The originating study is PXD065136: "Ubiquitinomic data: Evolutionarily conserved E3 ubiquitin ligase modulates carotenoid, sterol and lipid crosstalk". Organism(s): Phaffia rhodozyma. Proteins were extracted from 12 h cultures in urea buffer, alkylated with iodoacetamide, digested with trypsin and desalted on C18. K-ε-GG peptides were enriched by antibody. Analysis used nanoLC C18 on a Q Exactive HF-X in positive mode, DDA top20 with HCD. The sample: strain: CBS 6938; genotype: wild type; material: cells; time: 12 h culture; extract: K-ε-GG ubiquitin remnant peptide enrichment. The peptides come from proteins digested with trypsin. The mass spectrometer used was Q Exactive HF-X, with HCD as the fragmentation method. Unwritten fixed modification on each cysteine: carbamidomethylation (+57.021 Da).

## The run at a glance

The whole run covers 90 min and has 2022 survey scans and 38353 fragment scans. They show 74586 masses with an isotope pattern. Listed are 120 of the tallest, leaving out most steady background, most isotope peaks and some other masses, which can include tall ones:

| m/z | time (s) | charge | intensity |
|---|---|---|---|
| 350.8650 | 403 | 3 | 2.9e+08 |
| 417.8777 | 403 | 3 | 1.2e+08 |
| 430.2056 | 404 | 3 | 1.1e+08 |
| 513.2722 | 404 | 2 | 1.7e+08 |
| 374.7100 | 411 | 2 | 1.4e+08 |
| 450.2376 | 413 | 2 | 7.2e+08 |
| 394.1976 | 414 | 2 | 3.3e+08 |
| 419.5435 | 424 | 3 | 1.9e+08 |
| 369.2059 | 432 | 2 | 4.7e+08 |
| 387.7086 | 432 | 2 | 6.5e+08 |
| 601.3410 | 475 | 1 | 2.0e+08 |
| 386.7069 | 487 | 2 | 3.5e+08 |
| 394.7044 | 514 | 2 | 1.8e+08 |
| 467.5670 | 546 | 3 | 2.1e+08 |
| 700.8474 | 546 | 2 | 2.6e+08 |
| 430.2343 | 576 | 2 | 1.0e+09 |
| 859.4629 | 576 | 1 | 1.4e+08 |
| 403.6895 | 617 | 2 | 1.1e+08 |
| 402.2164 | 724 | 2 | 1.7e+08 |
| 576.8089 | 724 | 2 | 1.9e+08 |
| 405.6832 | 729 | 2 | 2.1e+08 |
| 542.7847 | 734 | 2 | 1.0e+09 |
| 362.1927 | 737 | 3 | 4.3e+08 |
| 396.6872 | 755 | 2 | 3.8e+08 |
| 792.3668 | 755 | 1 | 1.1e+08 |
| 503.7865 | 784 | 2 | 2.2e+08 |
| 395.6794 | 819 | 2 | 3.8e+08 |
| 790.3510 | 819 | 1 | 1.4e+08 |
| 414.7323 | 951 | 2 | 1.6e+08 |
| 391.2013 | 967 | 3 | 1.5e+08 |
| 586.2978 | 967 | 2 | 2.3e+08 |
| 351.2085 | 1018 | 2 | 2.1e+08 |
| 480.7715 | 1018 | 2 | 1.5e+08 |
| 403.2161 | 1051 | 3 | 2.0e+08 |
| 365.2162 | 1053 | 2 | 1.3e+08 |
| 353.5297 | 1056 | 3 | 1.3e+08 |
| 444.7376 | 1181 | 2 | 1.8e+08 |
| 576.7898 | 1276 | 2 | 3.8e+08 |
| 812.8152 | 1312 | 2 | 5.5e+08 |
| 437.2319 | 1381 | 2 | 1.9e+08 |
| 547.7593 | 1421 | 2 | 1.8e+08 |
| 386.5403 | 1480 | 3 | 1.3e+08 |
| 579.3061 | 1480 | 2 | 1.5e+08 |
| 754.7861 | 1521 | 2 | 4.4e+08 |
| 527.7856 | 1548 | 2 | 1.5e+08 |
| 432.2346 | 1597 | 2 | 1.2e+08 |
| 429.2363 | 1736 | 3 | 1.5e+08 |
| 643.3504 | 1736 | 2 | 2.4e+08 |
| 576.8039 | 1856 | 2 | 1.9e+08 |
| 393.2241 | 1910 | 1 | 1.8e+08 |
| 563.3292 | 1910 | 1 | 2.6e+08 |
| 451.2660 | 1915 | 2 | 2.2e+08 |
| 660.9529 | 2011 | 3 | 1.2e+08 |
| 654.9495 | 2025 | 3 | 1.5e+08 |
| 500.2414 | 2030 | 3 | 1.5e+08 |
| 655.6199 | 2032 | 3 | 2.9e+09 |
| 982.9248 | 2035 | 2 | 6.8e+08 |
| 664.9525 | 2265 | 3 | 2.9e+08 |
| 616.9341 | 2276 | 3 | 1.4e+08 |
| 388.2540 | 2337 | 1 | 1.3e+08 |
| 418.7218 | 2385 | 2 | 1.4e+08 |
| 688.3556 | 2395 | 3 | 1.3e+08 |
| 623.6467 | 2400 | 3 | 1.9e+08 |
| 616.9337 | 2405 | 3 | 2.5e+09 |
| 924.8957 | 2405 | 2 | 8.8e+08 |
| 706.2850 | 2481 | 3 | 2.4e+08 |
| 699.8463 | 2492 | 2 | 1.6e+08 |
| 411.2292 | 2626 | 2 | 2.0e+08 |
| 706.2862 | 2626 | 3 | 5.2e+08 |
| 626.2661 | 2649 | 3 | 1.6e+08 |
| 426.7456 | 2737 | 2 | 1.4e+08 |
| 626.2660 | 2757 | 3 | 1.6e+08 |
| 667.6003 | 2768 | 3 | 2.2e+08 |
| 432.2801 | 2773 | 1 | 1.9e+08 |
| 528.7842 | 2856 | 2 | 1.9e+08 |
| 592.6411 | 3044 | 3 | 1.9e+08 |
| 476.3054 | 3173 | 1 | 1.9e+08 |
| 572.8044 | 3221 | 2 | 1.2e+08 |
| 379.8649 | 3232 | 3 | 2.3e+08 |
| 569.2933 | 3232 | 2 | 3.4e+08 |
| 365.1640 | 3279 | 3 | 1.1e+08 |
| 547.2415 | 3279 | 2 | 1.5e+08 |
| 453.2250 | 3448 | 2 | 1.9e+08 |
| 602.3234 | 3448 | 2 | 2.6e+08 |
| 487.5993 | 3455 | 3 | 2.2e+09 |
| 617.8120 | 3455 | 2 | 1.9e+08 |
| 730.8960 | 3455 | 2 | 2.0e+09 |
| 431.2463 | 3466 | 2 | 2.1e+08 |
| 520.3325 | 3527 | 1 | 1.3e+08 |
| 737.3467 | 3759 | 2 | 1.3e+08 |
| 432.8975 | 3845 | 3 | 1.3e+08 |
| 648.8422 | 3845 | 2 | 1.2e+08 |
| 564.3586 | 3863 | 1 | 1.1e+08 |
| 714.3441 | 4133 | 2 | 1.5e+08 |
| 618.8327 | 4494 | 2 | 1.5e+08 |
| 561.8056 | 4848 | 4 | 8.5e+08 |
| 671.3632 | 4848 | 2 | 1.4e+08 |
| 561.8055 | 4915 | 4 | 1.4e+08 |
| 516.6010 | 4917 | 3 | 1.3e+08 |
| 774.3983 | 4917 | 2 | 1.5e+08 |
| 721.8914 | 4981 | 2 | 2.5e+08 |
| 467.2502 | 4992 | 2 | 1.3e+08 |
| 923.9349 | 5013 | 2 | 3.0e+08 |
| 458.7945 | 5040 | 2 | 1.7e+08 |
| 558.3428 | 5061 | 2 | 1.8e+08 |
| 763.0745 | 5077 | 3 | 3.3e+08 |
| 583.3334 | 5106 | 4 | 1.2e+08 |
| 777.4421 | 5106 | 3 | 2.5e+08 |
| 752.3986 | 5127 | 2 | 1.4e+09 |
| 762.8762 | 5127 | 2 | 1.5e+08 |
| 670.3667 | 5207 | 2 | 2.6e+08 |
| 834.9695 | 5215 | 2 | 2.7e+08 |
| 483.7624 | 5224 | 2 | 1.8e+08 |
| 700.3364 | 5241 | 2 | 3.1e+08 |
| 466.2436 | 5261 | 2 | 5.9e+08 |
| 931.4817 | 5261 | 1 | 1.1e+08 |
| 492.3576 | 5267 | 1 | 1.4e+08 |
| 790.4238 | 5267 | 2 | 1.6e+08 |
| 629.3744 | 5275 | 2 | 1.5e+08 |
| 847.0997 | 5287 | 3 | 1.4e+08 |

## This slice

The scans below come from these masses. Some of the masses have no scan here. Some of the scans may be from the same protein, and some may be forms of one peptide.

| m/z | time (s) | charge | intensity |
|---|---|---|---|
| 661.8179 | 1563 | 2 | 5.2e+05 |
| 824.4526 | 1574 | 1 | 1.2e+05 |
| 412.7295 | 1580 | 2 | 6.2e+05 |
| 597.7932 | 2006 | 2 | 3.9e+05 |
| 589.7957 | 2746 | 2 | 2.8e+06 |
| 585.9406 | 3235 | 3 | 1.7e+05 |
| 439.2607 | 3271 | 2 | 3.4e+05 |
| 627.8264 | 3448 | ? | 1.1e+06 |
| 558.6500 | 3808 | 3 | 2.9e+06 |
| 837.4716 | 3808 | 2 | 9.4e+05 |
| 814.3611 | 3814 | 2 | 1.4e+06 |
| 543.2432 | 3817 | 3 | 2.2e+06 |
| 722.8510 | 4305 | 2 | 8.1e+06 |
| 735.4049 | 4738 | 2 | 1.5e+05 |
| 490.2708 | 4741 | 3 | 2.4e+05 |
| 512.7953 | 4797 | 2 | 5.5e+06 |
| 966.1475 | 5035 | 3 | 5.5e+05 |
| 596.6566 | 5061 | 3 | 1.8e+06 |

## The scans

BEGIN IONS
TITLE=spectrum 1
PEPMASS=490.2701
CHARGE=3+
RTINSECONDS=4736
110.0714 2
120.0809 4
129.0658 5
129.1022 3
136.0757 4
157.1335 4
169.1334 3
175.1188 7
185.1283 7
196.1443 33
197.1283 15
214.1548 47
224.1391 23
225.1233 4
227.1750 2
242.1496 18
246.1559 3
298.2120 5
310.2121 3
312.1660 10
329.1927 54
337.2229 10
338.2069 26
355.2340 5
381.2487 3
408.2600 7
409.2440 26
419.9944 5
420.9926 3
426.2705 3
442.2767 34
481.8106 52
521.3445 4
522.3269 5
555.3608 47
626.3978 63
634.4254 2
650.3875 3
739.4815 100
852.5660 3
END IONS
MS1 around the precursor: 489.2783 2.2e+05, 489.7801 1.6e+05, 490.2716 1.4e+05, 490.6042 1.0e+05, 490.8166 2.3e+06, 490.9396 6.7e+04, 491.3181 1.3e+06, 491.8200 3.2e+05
Peptide matches:
1. MAKFAGVNLYIK(gg) (60%)
What each peak is: [(120.0809, "imm. F"), (136.0757, "imm. Y"), (650.3875, "y4")]
Apparently also in the isolation window: QILALIPGR, 2+, precursor 490.82. Ions: y1 175.1188, b2 242.1496, y3 329.1927, b3 355.2340, b4 426.2705, y4 442.2767, y5 555.3608, y6 626.3978, y7 739.4815, y8 852.5660

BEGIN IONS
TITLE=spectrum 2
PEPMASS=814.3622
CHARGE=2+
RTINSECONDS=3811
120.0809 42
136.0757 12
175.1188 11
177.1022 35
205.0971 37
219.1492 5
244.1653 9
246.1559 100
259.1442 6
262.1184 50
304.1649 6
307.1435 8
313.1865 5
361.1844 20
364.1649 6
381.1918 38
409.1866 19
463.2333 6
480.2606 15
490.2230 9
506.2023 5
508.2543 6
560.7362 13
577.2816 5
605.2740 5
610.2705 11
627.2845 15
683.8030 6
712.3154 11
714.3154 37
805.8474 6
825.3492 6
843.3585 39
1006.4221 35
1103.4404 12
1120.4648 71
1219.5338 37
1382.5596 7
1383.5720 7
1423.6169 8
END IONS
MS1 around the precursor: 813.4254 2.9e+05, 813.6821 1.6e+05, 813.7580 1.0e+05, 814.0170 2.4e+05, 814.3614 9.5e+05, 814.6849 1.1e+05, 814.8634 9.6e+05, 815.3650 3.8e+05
Peptide matches:
1. GFGFVNYESHEDAR (99%)
What each peak is: [(120.0809, "imm. F"), (136.0757, "imm. Y"), (175.1188, "y1"), (177.1022, "a2"), (205.0971, "b2"), (246.1559, "y2"), (262.1184, "b3"), (304.1649, "int. GFV"), (361.1844, "y3"), (381.1918, "a4"), (409.1866, "b4"), (480.2606, "a5"), (490.2230, "y4"), (508.2543, "b5"), (560.7362, "y9²⁺"), (605.2740, "b6-NH3"), (610.2705, "y10²⁺"), (627.2845, "y5"), (683.8030, "y11²⁺"), (712.3154, "y12²⁺"), (714.3154, "y6"), (805.8474, "parent-NH3²⁺"), (825.3492, "y7-H2O"), (843.3585, "y7"), (1006.4221, "y8"), (1103.4404, "y9-NH3"), (1120.4648, "y9"), (1219.5338, "y10"), (1382.5596, "b12"), (1383.5720, "b12+i"), (1423.6169, "y12")]

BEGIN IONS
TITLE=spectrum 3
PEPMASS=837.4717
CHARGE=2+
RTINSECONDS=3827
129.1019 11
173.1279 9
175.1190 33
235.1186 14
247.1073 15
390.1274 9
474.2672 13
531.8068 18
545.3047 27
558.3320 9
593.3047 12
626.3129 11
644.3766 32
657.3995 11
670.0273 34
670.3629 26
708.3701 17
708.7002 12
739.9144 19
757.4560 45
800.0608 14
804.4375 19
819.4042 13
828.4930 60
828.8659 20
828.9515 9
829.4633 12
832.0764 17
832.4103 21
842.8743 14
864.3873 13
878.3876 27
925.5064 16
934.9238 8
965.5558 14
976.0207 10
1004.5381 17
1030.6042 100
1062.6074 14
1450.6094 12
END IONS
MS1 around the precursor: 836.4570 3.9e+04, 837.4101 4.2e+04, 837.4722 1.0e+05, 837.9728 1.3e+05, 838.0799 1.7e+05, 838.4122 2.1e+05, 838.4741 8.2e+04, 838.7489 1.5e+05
Peptide matches:
1. LSSNNKPLYVALAQR (90%)
What each peak is: [(173.1279, "a2"), (175.1190, "y1"), (558.3320, "y5"), (657.3995, "y6"), (828.9515, "parent-NH3²⁺"), (1030.6042, "y9")]

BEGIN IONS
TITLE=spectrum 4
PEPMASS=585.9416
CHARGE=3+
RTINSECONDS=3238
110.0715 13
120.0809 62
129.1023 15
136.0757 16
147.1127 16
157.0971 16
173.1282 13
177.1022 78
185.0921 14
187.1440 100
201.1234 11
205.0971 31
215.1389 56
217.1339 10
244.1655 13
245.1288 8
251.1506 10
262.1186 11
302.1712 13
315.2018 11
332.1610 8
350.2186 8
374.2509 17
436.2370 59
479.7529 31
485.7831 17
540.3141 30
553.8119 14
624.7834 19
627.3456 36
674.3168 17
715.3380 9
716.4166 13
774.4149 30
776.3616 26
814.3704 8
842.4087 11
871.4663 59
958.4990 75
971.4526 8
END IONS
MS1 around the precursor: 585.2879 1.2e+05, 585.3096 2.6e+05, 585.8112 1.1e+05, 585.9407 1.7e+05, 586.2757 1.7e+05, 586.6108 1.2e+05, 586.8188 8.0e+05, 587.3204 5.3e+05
Compared with scan 2, this peptide measures about 128.09 Da heavier. Shared peaks include scan 2's b2 and b3. Moved by the same mass, divided by the ion's charge: that scan's y2 to 374.2509 (y3 here), y6 to 842.4087 (y7 here), y7 to 971.4526 (y8 here), y9²⁺ to 624.7834 (y10²⁺ here), y10²⁺ to 674.3168 (y11²⁺ here).
Peptide matches:
1. GFGFVNYESHEDARK (99%)
What each peak is: [(110.0715, "imm. H"), (120.0809, "imm. F"), (129.1023, "y1-H2O"), (136.0757, "imm. Y"), (147.1127, "y1"), (177.1022, "a2"), (205.0971, "b2"), (262.1186, "b3"), (374.2509, "y3"), (624.7834, "y10²⁺"), (674.3168, "y11²⁺"), (776.3616, "y13²⁺"), (842.4087, "y7"), (971.4526, "y8")]

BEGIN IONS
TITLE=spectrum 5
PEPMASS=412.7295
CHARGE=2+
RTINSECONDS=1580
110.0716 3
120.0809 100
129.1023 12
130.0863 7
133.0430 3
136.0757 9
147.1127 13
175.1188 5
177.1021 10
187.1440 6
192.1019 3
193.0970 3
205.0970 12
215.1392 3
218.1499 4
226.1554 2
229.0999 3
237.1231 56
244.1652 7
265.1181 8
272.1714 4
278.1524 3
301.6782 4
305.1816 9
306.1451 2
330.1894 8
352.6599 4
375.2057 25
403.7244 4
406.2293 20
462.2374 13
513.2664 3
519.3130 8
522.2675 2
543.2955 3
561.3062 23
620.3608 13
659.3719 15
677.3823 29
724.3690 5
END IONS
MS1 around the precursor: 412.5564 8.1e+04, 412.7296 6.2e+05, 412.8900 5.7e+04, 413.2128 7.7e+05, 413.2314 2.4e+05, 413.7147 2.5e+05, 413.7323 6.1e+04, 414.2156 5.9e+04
Peptide matches:
1. FGTITSAK (99%)
What each peak is: [(120.0809, "imm. F"), (129.1023, "y1-H2O"), (130.0863, "y1-NH3"), (147.1127, "y1"), (177.1021, "a2"), (187.1440, "int. TI-CO"), (205.0970, "b2"), (215.1392, "int. TI"), (218.1499, "y2"), (278.1524, "a3"), (301.6782, "y6-H2O²⁺"), (305.1816, "y3"), (306.1451, "b3"), (330.1894, "y7-H2O²⁺"), (403.7244, "parent-H2O²⁺"), (406.2293, "y4"), (519.3130, "y5"), (620.3608, "y6"), (659.3719, "y7-H2O"), (677.3823, "y7")]

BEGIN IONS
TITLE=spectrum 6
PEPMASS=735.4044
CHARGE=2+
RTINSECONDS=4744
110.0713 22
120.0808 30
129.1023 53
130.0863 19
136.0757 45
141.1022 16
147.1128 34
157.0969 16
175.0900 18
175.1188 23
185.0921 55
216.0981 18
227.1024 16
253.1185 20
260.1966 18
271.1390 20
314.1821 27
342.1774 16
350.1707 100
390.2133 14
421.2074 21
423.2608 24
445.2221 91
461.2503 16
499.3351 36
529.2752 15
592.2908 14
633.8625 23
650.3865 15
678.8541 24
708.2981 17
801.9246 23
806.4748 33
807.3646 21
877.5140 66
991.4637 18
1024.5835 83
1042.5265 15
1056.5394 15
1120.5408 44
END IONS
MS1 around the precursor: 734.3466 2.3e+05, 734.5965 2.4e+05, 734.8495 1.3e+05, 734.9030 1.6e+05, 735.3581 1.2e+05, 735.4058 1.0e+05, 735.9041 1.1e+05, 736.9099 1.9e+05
Peptide matches:
1. MAK(gg)FAGVNLYIK at M+1 (99%)
What each peak is: [(120.0808, "imm. F"), (129.1023, "y1-H2O"), (130.0863, "y1-NH3"), (136.0757, "imm. Y"), (147.1128, "y1"), (157.0969, "int. GV"), (175.0900, "a2"), (260.1966, "y2"), (271.1390, "int. GVN"), (314.1821, "int. AK(gg)"), (342.1774, "int. AGVN"), (390.2133, "int. K(gg)F"), (423.2608, "y3"), (445.2221, "b3"), (461.2503, "int. AK(gg)F"), (592.2908, "b4"), (633.8625, "y10²⁺"), (650.3865, "y5"), (806.4748, "y7"), (877.5140, "y8"), (1024.5835, "y9")]

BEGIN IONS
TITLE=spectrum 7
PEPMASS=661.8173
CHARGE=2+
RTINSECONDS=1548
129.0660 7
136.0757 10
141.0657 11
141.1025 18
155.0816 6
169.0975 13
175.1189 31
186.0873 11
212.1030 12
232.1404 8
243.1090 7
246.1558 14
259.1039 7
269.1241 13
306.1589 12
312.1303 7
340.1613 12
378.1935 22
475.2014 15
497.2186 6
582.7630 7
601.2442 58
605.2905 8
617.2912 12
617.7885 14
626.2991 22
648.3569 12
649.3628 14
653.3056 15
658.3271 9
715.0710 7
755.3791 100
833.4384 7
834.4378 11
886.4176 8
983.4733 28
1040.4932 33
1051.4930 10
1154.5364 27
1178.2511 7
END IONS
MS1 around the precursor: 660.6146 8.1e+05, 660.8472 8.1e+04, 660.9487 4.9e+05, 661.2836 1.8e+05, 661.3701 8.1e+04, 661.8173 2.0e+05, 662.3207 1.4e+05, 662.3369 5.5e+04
Peptide matches:
1. APNGPMPGGPQGSR (99%)
What each peak is: [(141.1025, "a2"), (155.0816, "int. GP"), (169.0975, "b2"), (175.1189, "y1"), (186.0873, "int. QG"), (212.1030, "int. PN"), (269.1241, "int. PNG"), (340.1613, "b4"), (378.1935, "y8²⁺"), (497.2186, "int. PNGPM"), (617.2912, "y13-H2O²⁺"), (617.7885, "y13-NH3²⁺"), (626.2991, "y13²⁺"), (653.3056, "parent-NH3²⁺"), (658.3271, "y7"), (755.3791, "y8"), (886.4176, "y9"), (983.4733, "y10"), (1040.4932, "y11"), (1154.5364, "y12")]

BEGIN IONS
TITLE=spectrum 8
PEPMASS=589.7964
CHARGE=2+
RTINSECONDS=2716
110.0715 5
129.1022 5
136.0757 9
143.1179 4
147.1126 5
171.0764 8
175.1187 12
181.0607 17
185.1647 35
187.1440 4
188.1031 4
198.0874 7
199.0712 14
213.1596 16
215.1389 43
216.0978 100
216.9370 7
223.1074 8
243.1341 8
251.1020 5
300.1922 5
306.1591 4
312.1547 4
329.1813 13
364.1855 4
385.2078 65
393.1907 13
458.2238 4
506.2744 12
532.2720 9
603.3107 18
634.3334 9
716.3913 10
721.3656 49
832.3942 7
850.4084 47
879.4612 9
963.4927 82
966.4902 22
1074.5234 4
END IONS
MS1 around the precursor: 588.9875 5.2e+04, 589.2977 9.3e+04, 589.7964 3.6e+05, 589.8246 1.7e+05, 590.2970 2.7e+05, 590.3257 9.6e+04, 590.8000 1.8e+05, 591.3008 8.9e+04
Peptide matches:
1. SQLESQISMR (99%)
What each peak is: [(175.1187, "y1"), (188.1031, "a2"), (198.0874, "b2-H2O"), (199.0712, "b2-NH3"), (215.1389, "int. LE-CO"), (216.0978, "b2"), (243.1341, "int. LE"), (306.1591, "y2"), (312.1547, "b3-NH3"), (329.1813, "b3"), (393.1907, "y3"), (458.2238, "b4"), (506.2744, "y4"), (634.3334, "y5"), (721.3656, "y6"), (832.3942, "y7-H2O"), (850.4084, "y7"), (963.4927, "y8"), (1074.5234, "y9-NH3")]

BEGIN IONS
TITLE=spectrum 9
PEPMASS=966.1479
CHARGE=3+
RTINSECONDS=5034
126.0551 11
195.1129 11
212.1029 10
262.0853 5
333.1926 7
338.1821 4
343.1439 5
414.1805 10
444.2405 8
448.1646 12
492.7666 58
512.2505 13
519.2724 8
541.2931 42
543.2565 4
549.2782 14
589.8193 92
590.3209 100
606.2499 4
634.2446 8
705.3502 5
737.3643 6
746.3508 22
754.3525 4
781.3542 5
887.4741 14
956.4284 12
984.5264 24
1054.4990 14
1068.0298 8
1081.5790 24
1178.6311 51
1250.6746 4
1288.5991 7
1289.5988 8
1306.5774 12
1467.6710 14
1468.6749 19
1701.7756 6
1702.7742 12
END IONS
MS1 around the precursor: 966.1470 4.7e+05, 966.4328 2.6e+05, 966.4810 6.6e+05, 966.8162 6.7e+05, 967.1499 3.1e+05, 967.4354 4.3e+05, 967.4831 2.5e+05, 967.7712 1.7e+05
Peptide matches:
1. YAPPPGYPQGPYPGGM(ox)APPPPGAIPGGYR at M+1 (80%)
2. YAPPPGYPQGPYP(ox)GGMAPPPPGAIPGGYR at M+1 (5%)
Same sequence; the site is what is uncertain.
What each peak is under the best match: [(195.1129, "int. PP"), (212.1029, "int. PGG"), (262.0853, "int. GGM(ox)"), (338.1821, "y2"), (444.2405, "y9²⁺"), (492.7666, "y10²⁺"), (512.2505, "int. PPPGY"), (541.2931, "y11²⁺"), (543.2565, "int. PGYPQ"), (549.2782, "y5"), (589.8193, "y12²⁺"), (590.3209, "y12²⁺+i"), (746.3508, "b7"), (887.4741, "y9"), (984.5264, "y10"), (1081.5790, "y11"), (1178.6311, "y12"), (1288.5991, "b12"), (1289.5988, "b12+i")]

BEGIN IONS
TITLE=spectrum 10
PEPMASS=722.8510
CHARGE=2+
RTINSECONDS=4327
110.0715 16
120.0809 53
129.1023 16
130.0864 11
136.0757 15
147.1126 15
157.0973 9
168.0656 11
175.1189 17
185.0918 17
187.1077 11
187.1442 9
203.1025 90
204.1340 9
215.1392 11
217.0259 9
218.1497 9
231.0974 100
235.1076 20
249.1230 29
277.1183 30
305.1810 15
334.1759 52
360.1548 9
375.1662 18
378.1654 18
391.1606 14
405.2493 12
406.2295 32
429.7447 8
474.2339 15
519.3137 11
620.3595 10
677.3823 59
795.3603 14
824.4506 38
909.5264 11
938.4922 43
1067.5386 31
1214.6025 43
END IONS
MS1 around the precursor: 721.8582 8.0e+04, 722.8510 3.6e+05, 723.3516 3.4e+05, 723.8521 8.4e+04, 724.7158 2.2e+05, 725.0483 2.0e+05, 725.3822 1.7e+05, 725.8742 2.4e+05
Compared with scan 5, this peptide measures about 620.24 Da heavier. The peaks in common include that scan's y1, y2, y3, y4, y5, y6 and y7.
Peptide matches:
1. TEFENFGTITSAK (99%)
What each peak is: [(120.0809, "imm. F"), (129.1023, "y1-H2O"), (130.0864, "y1-NH3"), (147.1126, "y1"), (187.1442, "int. TI-CO"), (203.1025, "a2"), (215.1392, "int. TI"), (218.1497, "y2"), (231.0974, "b2"), (249.1230, "int. EF-CO"), (277.1183, "int. EF"), (305.1810, "y3"), (360.1548, "b3-H2O"), (378.1654, "b3"), (391.1606, "int. FEN"), (406.2295, "y4"), (519.3137, "y5"), (620.3595, "y6"), (677.3823, "y7"), (824.4506, "y8"), (938.4922, "y9"), (1067.5386, "y10"), (1214.6025, "y11")]

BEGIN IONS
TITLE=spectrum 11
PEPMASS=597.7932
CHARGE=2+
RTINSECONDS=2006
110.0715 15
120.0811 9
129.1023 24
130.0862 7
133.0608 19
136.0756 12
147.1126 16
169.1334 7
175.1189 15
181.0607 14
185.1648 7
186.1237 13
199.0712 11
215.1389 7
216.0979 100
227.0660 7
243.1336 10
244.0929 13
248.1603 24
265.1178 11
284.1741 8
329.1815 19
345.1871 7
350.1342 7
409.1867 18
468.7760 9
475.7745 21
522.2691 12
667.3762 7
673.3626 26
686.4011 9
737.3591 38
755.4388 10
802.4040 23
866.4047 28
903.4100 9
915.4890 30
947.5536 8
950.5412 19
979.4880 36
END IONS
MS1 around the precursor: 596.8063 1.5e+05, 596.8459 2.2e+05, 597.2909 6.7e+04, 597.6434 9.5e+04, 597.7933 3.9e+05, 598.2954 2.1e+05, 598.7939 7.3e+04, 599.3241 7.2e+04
Relative to scan 8, the neutral mass is about 15.99 Da heavier. Shared peaks include scan 8's b2, b3 and y1. Shifted by that mass: that scan's y3 to 409.1867, y4 to 522.2691, y6 to 737.3591, y7 to 866.4047, y8 to 979.4880.
Peptide matches:
1. SQLESQISM(ox)R (99%)
What each peak is: [(175.1189, "y1"), (199.0712, "b2-NH3"), (215.1389, "int. LE-CO"), (216.0979, "b2"), (243.1336, "int. LE"), (329.1815, "b3"), (345.1871, "y3-CH4SO"), (409.1867, "y3"), (522.2691, "y4"), (673.3626, "y6-CH4SO"), (737.3591, "y6"), (802.4040, "y7-CH4SO"), (866.4047, "y7"), (915.4890, "y8-CH4SO"), (979.4880, "y8")]

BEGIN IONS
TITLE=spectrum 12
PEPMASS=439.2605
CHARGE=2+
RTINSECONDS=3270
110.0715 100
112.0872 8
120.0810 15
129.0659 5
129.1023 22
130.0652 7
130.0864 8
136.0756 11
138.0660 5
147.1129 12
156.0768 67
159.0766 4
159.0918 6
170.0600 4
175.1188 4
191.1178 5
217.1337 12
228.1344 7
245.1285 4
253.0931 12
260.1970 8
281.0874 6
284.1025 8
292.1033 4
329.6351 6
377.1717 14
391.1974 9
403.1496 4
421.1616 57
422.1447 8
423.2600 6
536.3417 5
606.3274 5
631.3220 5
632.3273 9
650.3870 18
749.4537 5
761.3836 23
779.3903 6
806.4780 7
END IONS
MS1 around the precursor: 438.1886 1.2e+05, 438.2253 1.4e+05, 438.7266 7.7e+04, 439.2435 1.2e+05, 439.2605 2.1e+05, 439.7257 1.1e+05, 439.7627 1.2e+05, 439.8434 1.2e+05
Peptide matches:
1. AGVNLYIK (99%)
What each peak is: [(129.0659, "b2"), (129.1023, "y1-H2O"), (130.0864, "y1-NH3"), (136.0756, "imm. Y"), (147.1129, "y1"), (228.1344, "b3"), (260.1970, "y2"), (423.2600, "y3"), (536.3417, "y4"), (650.3870, "y5"), (749.4537, "y6"), (806.4780, "y7")]

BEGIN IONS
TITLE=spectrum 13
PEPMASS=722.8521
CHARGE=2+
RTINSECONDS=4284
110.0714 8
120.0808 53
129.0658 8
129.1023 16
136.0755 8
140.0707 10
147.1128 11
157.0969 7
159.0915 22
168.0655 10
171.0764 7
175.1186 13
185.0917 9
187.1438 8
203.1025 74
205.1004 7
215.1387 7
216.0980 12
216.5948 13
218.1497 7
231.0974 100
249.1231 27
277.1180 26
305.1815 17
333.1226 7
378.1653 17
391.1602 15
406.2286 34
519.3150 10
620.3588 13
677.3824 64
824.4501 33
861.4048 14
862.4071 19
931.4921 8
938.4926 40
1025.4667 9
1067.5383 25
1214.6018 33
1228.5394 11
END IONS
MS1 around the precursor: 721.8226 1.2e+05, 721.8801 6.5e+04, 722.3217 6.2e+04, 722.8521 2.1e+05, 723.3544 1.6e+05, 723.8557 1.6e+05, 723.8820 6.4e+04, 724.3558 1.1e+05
The same precursor as scan 10. Recurring here: that scan's y4, y5, y6, y7, y8, y9, y10 and y11.
Peptide matches:
1. TEFENFGTITSAK (99%)
What each peak is: [(120.0808, "imm. F"), (129.1023, "y1-H2O"), (147.1128, "y1"), (187.1438, "int. TI-CO"), (203.1025, "a2"), (215.1387, "int. TI"), (218.1497, "y2"), (231.0974, "b2"), (249.1231, "int. EF-CO"), (277.1180, "int. EF"), (305.1815, "y3"), (378.1653, "b3"), (391.1602, "int. FEN"), (406.2286, "y4"), (519.3150, "y5"), (620.3588, "y6"), (677.3824, "y7"), (824.4501, "y8"), (938.4926, "y9"), (1067.5383, "y10"), (1214.6018, "y11")]

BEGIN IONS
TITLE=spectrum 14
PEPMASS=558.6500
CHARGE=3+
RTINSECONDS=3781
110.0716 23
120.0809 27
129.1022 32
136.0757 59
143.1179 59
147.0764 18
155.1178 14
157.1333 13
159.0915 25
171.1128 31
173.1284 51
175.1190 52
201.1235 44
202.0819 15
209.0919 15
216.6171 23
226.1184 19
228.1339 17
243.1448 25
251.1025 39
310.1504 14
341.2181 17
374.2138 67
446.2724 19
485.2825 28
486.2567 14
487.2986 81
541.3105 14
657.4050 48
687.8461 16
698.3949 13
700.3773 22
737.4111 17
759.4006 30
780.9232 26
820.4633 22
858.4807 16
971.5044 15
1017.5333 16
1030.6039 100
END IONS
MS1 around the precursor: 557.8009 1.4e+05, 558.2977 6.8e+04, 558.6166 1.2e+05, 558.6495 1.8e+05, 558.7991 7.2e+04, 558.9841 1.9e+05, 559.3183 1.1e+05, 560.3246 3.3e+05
The same neutral mass as scan 3, at another charge. Shared peaks include that scan's y1, y6 and y9.
Peptide matches:
1. LSSNNKPLYVALAQR (99%)
What each peak is: [(136.0757, "imm. Y"), (143.1179, "int. VA-CO"), (171.1128, "int. VA"), (173.1284, "a2"), (175.1190, "y1"), (201.1235, "b2"), (202.0819, "int. SN"), (243.1448, "int. NK"), (374.2138, "y3"), (487.2986, "y4"), (541.3105, "y5-NH3"), (657.4050, "y6"), (737.4111, "y13²⁺"), (780.9232, "y14²⁺"), (820.4633, "y7"), (1017.5333, "b9"), (1030.6039, "y9")]

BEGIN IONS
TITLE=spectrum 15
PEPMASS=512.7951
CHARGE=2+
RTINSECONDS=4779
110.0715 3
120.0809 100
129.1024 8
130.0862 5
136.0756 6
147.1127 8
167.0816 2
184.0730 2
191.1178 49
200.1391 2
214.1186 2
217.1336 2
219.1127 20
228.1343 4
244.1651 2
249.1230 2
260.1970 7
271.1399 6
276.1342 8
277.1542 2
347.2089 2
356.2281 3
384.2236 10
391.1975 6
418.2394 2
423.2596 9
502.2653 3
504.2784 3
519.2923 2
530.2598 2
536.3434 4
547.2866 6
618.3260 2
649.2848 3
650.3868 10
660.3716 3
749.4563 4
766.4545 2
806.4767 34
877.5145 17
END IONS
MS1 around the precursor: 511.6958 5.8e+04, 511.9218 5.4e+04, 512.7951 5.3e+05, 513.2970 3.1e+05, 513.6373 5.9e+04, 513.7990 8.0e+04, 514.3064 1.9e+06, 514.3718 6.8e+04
Against scan 12, this peptide measures about 147.07 Da heavier. Shared peaks include scan 12's y1, y2, y3, y4, y5, y6 and y7. Shifted by that mass: scan 12's b2 to 276.1342 (b3 here).
Peptide matches:
1. FAGVNLYIK (99%)
What each peak is: [(120.0809, "imm. F"), (129.1024, "y1-H2O"), (130.0862, "y1-NH3"), (136.0756, "imm. Y"), (147.1127, "y1"), (191.1178, "a2"), (200.1391, "int. NL-CO"), (214.1186, "int. VN"), (219.1127, "b2"), (228.1343, "int. NL"), (260.1970, "y2"), (271.1399, "int. GVN"), (276.1342, "b3"), (277.1542, "int. LY"), (384.2236, "int. GVNL"), (391.1975, "int. NLY"), (423.2596, "y3"), (504.2784, "parent-NH3²⁺"), (536.3434, "y4"), (650.3868, "y5"), (749.4563, "y6"), (806.4767, "y7"), (877.5145, "y8")]

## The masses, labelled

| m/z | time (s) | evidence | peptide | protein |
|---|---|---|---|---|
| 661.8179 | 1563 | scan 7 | APNGPMPGGPQGSR | Polyadenylate-binding protein (A0A0F7SJR2) |
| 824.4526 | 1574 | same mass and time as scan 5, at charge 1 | FGTITSAK | Polyadenylate-binding protein (A0A0F7SJR2) |
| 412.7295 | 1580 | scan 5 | FGTITSAK | Polyadenylate-binding protein (A0A0F7SJR2) |
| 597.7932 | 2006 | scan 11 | SQLESQISM(ox)R | Polyadenylate-binding protein (A0A0F7SJR2) |
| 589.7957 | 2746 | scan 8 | SQLESQISMR | Polyadenylate-binding protein (A0A0F7SJR2) |
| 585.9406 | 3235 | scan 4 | GFGFVNYESHEDARK | Polyadenylate-binding protein (A0A0F7SJR2) |
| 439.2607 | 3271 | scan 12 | AGVNLYIK | Polyadenylate-binding protein (A0A0F7SJR2) |
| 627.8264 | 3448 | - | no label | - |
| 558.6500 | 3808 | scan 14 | LSSNNKPLYVALAQR | Polyadenylate-binding protein (A0A0F7SJR2) |
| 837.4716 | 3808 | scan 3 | LSSNNKPLYVALAQR | Polyadenylate-binding protein (A0A0F7SJR2) |
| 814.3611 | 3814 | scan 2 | GFGFVNYESHEDAR | Polyadenylate-binding protein (A0A0F7SJR2) |
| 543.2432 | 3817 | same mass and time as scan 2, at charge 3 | GFGFVNYESHEDAR | Polyadenylate-binding protein (A0A0F7SJR2) |
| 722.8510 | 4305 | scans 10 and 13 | TEFENFGTITSAK | Polyadenylate-binding protein (A0A0F7SJR2) |
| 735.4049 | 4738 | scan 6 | MAK(gg)FAGVNLYIK at M+1 | Polyadenylate-binding protein (A0A0F7SJR2) |
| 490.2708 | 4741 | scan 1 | MAKFAGVNLYIK(gg) (uncertain) | Polyadenylate-binding protein (A0A0F7SJR2), if the peptide is right |
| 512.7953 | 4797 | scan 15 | FAGVNLYIK | Polyadenylate-binding protein (A0A0F7SJR2) |
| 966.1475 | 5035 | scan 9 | YAPPPGYPQGPYPGGM(ox)APPPPGAIPGGYR at M+1 (site uncertain) | Polyadenylate-binding protein (A0A0F7SJR2) |
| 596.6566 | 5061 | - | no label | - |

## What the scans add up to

- Scans 2, 3, 4, 5, 6, 7, 8, 9, 10, 11, 12, 13, 14 and 15: 11 peptides of Polyadenylate-binding protein (A0A0F7SJR2, Phaffia rhodozyma). These scans cover residues 244-258, 300-311, 324-336, 370-384, 390-399, 446-474 and 484-497 of its 627 residues. Scan 1 may belong here too.